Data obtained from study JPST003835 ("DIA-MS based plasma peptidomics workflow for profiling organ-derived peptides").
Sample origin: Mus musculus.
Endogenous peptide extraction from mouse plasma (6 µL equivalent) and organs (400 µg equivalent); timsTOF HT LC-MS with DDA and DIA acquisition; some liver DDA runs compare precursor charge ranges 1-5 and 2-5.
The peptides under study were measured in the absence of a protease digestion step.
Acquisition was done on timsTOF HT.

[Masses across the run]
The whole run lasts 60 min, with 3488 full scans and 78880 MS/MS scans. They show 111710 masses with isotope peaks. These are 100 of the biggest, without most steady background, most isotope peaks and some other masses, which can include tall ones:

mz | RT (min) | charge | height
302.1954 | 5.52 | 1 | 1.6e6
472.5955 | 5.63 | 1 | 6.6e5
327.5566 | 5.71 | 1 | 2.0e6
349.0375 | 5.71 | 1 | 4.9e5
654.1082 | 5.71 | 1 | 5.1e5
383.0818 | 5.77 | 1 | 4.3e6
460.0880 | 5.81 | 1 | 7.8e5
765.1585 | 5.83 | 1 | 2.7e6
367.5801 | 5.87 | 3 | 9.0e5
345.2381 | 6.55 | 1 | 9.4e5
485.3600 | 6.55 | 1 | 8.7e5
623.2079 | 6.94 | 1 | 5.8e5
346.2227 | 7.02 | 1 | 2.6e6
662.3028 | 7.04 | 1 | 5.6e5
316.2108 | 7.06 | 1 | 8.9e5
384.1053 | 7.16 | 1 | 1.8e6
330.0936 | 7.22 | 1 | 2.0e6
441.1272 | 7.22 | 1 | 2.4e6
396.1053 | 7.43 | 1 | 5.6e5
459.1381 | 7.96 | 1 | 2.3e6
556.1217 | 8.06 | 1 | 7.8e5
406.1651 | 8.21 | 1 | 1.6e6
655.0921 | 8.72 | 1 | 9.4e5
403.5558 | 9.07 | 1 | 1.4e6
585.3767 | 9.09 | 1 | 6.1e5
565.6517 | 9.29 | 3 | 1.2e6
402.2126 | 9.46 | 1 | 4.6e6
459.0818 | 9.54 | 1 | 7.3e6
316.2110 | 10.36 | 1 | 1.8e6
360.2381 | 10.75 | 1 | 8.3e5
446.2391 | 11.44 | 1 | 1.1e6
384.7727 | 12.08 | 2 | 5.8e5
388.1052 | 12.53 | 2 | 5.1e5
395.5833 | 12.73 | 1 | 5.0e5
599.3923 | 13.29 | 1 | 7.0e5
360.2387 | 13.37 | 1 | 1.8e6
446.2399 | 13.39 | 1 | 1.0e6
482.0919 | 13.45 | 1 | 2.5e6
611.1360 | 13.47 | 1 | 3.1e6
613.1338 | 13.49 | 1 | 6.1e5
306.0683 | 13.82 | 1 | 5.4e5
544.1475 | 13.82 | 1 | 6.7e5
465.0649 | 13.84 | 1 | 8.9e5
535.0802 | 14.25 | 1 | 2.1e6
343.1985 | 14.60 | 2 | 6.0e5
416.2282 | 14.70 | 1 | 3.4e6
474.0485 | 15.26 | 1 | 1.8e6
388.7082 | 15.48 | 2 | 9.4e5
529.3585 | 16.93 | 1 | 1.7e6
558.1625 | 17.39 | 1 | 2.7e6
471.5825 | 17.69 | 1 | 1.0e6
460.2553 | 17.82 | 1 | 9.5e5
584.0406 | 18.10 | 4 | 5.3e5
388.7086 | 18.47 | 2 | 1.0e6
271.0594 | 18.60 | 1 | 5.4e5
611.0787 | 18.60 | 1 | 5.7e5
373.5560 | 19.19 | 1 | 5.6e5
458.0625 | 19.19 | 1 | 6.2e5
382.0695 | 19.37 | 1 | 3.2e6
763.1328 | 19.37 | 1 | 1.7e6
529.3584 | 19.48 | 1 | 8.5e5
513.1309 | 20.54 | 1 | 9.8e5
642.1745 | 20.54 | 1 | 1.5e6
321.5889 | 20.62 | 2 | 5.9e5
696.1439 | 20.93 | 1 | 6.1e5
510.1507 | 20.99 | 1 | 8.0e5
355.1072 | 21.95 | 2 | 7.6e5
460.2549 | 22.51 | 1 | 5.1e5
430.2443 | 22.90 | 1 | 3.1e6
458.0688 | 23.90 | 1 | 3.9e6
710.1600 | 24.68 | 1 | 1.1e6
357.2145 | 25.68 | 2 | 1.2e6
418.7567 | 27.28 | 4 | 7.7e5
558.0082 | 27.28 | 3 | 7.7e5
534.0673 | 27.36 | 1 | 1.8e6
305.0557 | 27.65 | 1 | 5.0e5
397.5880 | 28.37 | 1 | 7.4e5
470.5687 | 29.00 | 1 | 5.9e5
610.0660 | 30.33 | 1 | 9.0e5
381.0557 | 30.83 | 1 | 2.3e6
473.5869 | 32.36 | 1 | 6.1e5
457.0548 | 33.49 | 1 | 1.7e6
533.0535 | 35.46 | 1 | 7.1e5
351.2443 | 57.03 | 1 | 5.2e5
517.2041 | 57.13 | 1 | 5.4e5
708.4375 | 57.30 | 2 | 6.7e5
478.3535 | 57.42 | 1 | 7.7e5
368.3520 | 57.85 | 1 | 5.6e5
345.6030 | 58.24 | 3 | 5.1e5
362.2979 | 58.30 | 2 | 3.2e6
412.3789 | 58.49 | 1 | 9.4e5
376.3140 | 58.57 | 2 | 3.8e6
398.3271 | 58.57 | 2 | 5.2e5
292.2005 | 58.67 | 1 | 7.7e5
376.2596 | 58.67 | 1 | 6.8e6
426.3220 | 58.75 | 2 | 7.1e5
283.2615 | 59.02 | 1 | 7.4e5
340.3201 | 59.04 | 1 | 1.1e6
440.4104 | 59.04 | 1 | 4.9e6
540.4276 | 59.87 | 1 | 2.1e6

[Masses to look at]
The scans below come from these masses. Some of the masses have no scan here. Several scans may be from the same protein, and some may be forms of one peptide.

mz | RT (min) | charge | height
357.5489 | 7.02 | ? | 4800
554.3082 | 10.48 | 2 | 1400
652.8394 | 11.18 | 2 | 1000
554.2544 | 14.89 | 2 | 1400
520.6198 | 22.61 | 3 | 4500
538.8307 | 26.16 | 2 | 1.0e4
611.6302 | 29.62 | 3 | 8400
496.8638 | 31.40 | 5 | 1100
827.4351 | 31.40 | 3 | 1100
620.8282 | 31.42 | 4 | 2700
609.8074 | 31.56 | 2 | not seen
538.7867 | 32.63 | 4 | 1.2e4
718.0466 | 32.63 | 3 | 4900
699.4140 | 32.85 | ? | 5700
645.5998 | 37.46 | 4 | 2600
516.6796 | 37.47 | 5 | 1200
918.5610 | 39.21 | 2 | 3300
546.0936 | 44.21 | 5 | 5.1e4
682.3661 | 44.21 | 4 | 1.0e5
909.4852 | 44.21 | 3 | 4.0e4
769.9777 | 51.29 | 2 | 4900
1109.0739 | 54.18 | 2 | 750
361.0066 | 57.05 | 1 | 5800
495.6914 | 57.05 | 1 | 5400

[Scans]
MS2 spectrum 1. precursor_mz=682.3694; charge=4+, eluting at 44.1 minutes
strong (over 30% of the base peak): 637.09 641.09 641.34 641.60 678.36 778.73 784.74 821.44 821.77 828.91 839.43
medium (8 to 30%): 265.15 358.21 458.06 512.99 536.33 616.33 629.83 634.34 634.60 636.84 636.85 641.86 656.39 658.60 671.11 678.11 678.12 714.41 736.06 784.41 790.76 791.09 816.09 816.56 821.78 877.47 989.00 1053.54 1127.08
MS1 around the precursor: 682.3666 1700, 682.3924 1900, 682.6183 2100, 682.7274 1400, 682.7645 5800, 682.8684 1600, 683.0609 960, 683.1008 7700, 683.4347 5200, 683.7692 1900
Putative peptide: PLFKLTGQGKQIDDAMRSFAEKVF
How sure: 0.90
Interpreted peaks:
265.15,y2
358.21,b3
629.83,y22(4+)
656.39,b12(2+)
678.11,prec-NH3(4+)
678.36,prec-NH3(4+)+i
778.73,b21(3+)
821.44,b22(3+)
821.77,b22(3+)+i
828.91,y14(2+)
839.43,y22(3+)

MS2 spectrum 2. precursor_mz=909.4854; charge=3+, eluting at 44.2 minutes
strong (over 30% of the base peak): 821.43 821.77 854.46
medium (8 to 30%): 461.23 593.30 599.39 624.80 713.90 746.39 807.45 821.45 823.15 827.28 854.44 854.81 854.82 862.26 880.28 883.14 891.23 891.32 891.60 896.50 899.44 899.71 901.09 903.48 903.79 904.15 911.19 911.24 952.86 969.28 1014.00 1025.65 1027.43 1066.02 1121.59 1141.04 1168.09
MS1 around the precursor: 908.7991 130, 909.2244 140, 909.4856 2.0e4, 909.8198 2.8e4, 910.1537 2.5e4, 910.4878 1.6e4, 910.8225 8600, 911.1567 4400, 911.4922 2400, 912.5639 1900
Putative peptide: PLFKLTGQGKQIDDAMRSFAEKVF
How sure: 0.60
Other possibilities: none of these (confidence 0.40)
Interpreted peaks:
593.30,y10(2+)
599.39,b5
713.90,b13(2+)
903.48,prec-H2O(3+)
1014.00,y18(2+)

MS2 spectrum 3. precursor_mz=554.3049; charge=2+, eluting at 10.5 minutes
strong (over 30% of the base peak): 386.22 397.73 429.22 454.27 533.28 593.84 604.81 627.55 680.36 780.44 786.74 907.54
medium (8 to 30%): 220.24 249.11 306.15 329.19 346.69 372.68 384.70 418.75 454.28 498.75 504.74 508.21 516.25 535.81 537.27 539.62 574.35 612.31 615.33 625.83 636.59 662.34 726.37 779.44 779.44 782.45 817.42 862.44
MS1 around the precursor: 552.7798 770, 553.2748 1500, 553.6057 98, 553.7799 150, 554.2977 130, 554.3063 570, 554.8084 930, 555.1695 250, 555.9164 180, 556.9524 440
Putative peptide: AEKVFASEVK
How sure: 0.99
Interpreted peaks:
306.15,internal-FAS
329.19,b3
454.27,y8(2+)
533.28,y5
662.34,y6-H2O
680.36,y6
779.44,y7
862.44,b8
907.54,y8

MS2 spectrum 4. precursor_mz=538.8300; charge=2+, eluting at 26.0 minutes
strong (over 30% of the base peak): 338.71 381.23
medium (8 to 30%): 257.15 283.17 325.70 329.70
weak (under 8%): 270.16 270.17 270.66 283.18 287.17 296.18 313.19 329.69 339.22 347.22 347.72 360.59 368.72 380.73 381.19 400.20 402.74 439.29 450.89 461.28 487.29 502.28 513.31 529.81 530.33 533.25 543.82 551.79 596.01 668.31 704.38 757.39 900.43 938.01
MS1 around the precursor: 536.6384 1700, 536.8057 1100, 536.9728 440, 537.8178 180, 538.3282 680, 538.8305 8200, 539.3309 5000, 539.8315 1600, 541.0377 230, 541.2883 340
Putative peptide: no reliable match

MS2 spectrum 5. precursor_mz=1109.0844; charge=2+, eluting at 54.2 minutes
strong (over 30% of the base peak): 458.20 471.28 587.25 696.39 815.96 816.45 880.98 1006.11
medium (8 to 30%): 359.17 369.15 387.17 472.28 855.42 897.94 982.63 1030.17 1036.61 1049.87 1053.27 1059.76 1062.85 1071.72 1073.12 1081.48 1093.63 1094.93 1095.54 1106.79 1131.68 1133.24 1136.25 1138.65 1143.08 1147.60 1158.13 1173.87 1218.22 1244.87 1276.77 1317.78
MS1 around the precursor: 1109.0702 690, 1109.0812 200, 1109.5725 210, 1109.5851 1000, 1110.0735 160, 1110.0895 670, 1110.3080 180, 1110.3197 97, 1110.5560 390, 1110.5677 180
Putative peptide: (ac)-ASWAEPSEPAALRLPGAPLLE
How sure: 0.90
Interpreted peaks:
359.17,a3
369.15,b3-H2O
387.17,b3
458.20,b4
471.28,y4
587.25,b5
696.39,y7
815.96,y16(2+)
1131.68,y11-H2O
1317.78,y13

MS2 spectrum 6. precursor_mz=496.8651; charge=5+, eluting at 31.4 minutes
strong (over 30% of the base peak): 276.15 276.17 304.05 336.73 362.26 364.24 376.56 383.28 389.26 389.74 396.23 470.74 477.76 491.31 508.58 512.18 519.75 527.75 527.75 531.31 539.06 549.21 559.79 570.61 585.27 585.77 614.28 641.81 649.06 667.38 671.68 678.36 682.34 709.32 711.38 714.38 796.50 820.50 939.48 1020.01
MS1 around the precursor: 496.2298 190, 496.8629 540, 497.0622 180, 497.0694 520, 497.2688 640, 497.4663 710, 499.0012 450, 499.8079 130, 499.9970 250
Putative peptide: PLFKLTGQGKQIDDAMRSFAEK
How sure: 0.60
Other possibilities: none of these (confidence 0.40)
Interpreted peaks:
276.15,y2
527.75,y9(2+)
585.27,y10(2+)
641.81,y11(2+)
939.48,y8

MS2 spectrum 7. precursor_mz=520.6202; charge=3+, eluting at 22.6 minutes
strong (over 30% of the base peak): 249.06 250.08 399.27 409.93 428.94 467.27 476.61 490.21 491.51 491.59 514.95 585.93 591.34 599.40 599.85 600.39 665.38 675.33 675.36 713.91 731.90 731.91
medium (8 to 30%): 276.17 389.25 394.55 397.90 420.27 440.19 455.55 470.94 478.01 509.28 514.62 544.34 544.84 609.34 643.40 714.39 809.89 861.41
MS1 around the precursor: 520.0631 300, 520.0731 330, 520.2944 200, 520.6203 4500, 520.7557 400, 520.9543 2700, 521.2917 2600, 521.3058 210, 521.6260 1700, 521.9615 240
Putative peptide: PLFKLTGQGKQIDD
How sure: 0.99
Interpreted peaks:
490.21,y4
514.62,prec-H2O(3+)
514.95,prec-H2O(3+)+i
591.34,b11-NH3(2+)
599.40,b5
599.85,b11(2+)
675.33,y6
675.36,y12(2+)
713.91,b13(2+)
731.90,y13(2+)

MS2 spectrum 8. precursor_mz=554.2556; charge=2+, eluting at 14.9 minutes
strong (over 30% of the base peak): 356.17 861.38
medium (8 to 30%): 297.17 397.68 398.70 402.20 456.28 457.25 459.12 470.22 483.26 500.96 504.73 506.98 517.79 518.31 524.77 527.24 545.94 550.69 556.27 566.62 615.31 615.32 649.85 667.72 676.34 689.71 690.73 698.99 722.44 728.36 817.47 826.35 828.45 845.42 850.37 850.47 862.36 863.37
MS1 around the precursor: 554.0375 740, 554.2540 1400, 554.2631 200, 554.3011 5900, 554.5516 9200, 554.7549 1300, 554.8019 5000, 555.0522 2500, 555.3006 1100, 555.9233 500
Putative peptide: EKGSVNMDLD
How sure: 0.90
Interpreted peaks:
402.20,b4
483.26,b5-H2O
615.31,b6
850.37,y8
861.38,b8

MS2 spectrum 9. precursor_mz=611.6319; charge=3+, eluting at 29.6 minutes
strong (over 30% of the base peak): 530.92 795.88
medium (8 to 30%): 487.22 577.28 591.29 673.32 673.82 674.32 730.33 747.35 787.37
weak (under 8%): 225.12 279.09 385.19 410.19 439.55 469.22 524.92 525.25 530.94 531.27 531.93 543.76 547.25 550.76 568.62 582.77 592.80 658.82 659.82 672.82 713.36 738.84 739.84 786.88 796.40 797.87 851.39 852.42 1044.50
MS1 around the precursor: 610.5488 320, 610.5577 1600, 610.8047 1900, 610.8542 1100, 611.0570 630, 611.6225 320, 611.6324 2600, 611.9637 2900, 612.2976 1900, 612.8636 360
Putative peptide: (ac)-SLPFYQRSHQHYDL
How sure: 0.99
Interpreted peaks:
225.12,b2-H2O
410.19,y3
530.92,y12(3+)
547.25,y4
568.62,y13(3+)
673.82,y10(2+)
674.32,y10(2+)+i
738.84,y11-NH3(2+)
747.35,y11(2+)
786.88,y12-H2O(2+)
787.37,y12-NH3(2+)
795.88,y12(2+)
851.39,b13(2+)
852.42,y13(2+)

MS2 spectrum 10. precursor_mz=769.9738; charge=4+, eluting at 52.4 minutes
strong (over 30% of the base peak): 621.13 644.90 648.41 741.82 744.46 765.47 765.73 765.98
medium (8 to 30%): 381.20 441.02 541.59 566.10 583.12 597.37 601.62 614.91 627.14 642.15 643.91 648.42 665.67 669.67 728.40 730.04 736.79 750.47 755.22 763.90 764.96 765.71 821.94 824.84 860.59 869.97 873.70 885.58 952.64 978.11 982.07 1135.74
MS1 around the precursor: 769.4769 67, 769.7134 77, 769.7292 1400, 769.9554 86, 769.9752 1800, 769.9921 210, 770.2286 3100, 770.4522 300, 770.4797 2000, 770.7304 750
Putative peptide: no confident match

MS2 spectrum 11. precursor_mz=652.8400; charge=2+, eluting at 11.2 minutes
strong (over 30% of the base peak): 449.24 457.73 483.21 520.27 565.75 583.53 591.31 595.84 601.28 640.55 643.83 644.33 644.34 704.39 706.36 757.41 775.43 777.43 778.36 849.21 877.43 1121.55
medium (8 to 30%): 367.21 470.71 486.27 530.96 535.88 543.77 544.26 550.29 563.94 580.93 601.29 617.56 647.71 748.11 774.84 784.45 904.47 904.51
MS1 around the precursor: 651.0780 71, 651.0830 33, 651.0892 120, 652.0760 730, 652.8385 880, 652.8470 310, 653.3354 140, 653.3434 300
Putative peptide: LASEEAIAASKQS
How sure: 0.99
Interpreted peaks:
449.24,y4
520.27,y5
591.31,y6
601.28,b6
643.83,prec-H2O(2+)
644.33,prec-NH3(2+)
644.34,prec-H2O(2+)+i
704.39,y7
757.41,y8-H2O
775.43,y8
904.47,y9

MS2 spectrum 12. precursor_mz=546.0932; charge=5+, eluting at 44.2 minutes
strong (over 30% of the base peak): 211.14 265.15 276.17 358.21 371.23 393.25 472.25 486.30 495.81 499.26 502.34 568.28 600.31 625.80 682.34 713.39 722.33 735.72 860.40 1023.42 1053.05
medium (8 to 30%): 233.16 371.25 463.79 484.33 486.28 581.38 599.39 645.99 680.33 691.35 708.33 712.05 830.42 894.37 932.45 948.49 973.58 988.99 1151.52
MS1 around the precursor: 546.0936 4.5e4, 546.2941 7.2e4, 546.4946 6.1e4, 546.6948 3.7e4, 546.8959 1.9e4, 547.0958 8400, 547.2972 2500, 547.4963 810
Putative peptide: PLFKLTGQGKQIDDAMRSFAEKVF
How sure: 0.90
Interpreted peaks:
211.14,b2
265.15,y2
358.21,b3
393.25,y3
486.30,b4
502.34,internal-LFKL
581.38,b5-H2O
599.39,b5
708.33,y12(2+)
735.72,b20(3+)

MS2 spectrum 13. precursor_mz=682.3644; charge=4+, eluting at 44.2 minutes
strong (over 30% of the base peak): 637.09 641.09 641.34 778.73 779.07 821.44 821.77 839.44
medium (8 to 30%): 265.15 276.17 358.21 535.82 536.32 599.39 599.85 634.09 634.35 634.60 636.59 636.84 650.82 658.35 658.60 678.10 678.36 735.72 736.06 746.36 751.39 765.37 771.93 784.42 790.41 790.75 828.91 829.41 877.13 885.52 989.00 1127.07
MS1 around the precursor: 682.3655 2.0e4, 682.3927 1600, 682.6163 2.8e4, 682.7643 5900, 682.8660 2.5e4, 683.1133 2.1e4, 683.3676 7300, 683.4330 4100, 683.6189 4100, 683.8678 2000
The same neutral mass as scan 12, at another charge and at about the same time. Recurring here: scan 12's b3, b5, b20(3+) and y2.
Putative peptide: PLFKLTGQGKQIDDAMRSFAEKVF
How sure: 0.90
Interpreted peaks:
265.15,y2
358.21,b3
535.82,b10(2+)
536.32,b10(2+)+i
599.39,b5
599.85,b11(2+)
650.82,y11(2+)
678.10,prec-NH3(4+)
735.72,b20(3+)
736.06,b20(3+)+i
778.73,b21(3+)
779.07,b21(3+)+i
790.41,y21(3+)
790.75,y21(3+)+i
821.44,b22(3+)
821.77,b22(3+)+i
828.91,y14(2+)
839.44,y22(3+)
877.13,y23(3+)
885.52,b8

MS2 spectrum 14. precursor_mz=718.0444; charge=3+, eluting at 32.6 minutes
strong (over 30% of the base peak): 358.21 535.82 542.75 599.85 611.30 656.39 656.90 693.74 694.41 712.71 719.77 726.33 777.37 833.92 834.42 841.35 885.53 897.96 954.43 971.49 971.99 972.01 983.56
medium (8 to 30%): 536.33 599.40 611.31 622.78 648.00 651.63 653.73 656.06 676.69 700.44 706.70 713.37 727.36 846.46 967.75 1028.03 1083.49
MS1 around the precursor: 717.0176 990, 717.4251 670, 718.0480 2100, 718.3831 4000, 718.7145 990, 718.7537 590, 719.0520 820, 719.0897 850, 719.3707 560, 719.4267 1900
Against scan 13, this peptide measures about 574.32 Da lighter. Shared peaks include that scan's b3, b5, b8, b10(2+) and b11(2+). Shifted by that mass, divided by the ion's charge: that scan's y22(3+) to 648.00 (y17(3+) here).
Putative peptide: PLFKLTGQGKQIDDAMRSF
How sure: 0.99
Interpreted peaks:
358.21,b3
535.82,b10(2+)
599.40,b5
599.85,b11(2+)
611.30,y5
648.00,y17(3+)
656.39,b12(2+)
656.90,b12(2+)+i
700.44,b6
726.33,y6
777.37,y14(2+)
833.92,y15(2+)
834.42,y15(2+)+i
841.35,y7
885.53,b8
897.96,y16(2+)
954.43,y8
971.49,y17(2+)
971.99,y17(2+)+i
1028.03,y18(2+)

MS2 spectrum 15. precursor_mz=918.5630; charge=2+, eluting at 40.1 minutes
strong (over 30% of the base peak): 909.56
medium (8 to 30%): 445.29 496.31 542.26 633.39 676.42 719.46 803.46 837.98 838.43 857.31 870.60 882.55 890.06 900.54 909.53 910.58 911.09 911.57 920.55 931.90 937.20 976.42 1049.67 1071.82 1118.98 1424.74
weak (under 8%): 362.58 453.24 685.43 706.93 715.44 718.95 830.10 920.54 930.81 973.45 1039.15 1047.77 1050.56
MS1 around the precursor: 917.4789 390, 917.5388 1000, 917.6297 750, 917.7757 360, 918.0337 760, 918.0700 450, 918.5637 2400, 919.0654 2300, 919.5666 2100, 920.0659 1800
Putative peptide: no reliable match

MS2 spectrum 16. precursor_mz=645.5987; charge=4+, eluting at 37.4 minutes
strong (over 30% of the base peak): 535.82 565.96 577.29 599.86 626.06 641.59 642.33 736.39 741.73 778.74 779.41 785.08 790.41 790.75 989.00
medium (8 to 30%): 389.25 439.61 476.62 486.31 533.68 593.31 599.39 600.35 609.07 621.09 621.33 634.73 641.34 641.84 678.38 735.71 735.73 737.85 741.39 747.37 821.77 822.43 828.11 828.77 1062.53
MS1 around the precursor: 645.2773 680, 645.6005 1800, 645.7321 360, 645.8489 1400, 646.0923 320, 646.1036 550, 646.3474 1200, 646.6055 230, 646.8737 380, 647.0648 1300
Compared with scan 13, this peptide measures about 147.06 Da lighter. Shared peaks include scan 13's b5, b10(2+), b11(2+), b20(3+) and b21(3+). Shifted by that mass, divided by the ion's charge: that scan's y11(2+) to 577.29 (y10(2+) here), y21(3+) to 741.39 (y20(3+) here), y22(3+) to 790.41 (y21(3+) here), y23(3+) to 828.11 (y22(3+) here).
Putative peptide: PLFKLTGQGKQIDDAMRSFAEKV
How sure: 0.90
Interpreted peaks:
389.25,internal-LFK
486.31,b4
535.82,b10(2+)
577.29,y10(2+)
599.39,b5
599.86,b11(2+)
621.33,y22(4+)
641.34,prec-NH3(4+)
641.59,prec-NH3(4+)+i
641.84,prec-NH3(4+)+2i
735.71,b20(3+)
741.39,y20(3+)
741.73,y20(3+)+i
778.74,b21(3+)
790.41,y21(3+)
790.75,y21(3+)+i
828.11,y22(3+)

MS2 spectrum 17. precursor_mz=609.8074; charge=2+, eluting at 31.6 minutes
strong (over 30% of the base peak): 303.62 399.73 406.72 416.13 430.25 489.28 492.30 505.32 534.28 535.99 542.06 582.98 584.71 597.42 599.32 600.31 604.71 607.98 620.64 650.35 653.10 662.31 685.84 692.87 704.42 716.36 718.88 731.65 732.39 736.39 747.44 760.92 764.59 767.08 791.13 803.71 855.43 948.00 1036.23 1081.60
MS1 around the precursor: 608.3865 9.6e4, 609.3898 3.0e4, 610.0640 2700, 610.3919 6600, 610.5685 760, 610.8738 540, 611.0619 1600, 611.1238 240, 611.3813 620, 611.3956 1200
Putative peptide: unidentified

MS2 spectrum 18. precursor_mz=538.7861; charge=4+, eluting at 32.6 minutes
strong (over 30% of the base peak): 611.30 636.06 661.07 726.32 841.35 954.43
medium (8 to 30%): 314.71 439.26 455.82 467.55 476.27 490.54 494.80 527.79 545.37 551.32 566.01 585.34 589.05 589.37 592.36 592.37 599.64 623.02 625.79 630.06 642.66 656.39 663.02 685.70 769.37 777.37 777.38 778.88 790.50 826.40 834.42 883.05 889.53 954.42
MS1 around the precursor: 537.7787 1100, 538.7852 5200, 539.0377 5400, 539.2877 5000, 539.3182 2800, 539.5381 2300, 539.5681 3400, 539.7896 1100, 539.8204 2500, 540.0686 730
The same neutral mass as scan 14, in a different charge state and at about the same time. Shared peaks include scan 14's b12(2+), y5, y6, y7, y8 and y14(2+).
Putative peptide: PLFKLTGQGKQIDDAMRSF
How sure: 0.90
Interpreted peaks:
476.27,b13(3+)
611.30,y5
625.79,y11-NH3(2+)
656.39,b12(2+)
663.02,b18(3+)
685.70,y18(3+)
726.32,y6
777.38,y14(2+)
841.35,y7
954.43,y8

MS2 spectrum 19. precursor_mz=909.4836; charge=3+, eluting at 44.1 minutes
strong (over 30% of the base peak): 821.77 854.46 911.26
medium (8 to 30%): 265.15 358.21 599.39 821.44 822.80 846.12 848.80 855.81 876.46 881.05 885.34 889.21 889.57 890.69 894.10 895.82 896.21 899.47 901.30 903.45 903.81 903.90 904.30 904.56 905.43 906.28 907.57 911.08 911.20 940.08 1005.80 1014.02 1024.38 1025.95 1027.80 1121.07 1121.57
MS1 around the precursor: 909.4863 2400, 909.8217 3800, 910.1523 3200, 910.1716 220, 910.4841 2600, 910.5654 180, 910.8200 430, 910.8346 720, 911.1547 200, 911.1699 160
Same neutral mass as scan 13, at another charge and at about the same time. Recurring here: scan 13's b3, b5 and y2.
Putative peptide: PLFKLTGQGKQIDDAMRSFAEKVF
How sure: 0.60
Other possibilities: none of these (confidence 0.40)
Interpreted peaks:
265.15,y2
358.21,b3
599.39,b5
1121.07,y20(2+)
1121.57,y20(2+)+i

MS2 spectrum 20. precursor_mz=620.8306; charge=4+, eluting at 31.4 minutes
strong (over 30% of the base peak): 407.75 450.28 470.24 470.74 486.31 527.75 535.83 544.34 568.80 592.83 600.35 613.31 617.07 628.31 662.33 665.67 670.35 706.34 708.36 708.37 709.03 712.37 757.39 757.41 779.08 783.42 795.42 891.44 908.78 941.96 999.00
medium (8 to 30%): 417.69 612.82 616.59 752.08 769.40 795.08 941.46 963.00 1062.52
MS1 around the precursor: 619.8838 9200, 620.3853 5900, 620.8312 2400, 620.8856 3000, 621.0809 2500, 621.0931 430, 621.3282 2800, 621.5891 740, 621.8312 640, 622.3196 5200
Compared with scan 16, this peptide measures about 99.07 Da lighter. Recurring here: that scan's b4 and b10(2+). Shifted by that mass, divided by the ion's charge: that scan's y10(2+) to 527.75 (y9(2+) here), y20(3+) to 708.37 (y19(3+) here), y21(3+) to 757.39 (y20(3+) here), y22(3+) to 795.08 (y21(3+) here).
Putative peptide: PLFKLTGQGKQIDDAMRSFAEK
How sure: 0.90
Interpreted peaks:
470.24,y8(2+)
470.74,y8(2+)+i
486.31,b4
527.75,y9(2+)
535.83,b10(2+)
665.67,y18(3+)
708.37,y19(3+)
757.39,y20(3+)
795.08,y21(3+)
941.46,y17(2+)
941.96,y17(2+)+i

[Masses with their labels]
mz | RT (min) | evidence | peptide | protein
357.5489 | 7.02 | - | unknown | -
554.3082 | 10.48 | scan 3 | AEKVFASEVK | Ampd1
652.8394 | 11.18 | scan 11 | LASEEAIAASKQS | Myom1
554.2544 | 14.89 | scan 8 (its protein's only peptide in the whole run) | EKGSVNMDLD | Hsph1 (rests on one peptide)
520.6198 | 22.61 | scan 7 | PLFKLTGQGKQIDD | Ampd1
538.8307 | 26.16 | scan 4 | unknown | -
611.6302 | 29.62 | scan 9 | (ac)-SLPFYQRSHQHYDL | Myom1
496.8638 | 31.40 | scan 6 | PLFKLTGQGKQIDDAMRSFAEK (uncertain) | Ampd1, if the peptide is right
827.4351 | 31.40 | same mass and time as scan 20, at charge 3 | PLFKLTGQGKQIDDAMRSFAEK | Ampd1
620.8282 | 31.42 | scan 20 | PLFKLTGQGKQIDDAMRSFAEK | Ampd1
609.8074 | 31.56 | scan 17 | unknown | -
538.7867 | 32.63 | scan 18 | PLFKLTGQGKQIDDAMRSF | Ampd1
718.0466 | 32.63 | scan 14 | PLFKLTGQGKQIDDAMRSF | Ampd1
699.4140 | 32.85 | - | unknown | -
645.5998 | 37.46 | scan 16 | PLFKLTGQGKQIDDAMRSFAEKV | Ampd1
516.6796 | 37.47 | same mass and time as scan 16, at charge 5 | PLFKLTGQGKQIDDAMRSFAEKV | Ampd1
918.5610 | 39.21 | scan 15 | unknown | -
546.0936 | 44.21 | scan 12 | PLFKLTGQGKQIDDAMRSFAEKVF | Ampd1
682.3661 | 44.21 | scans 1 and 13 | PLFKLTGQGKQIDDAMRSFAEKVF | Ampd1
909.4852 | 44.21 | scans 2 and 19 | PLFKLTGQGKQIDDAMRSFAEKVF (uncertain) | Ampd1, if the peptide is right
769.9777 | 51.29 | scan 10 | unknown | -
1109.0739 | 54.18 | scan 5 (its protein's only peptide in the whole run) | (ac)-ASWAEPSEPAALRLPGAPLLE | Fkbp8 (rests on one peptide)
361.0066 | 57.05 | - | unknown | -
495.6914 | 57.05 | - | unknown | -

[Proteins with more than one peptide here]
- Scans 1, 3, 7, 12, 13, 14, 16, 18 and 20: 6 peptides of AMP deaminase 1 (Ampd1, Q3V1D3). These scans cover residues 2-30 of its 745 residues. Scans 2, 6 and 19 may belong here too.
- Scans 9 and 11: 2 peptides of Myomesin-1 (Myom1, Q62234). These scans cover residues 2-15 and 183-195 of its 1667 residues.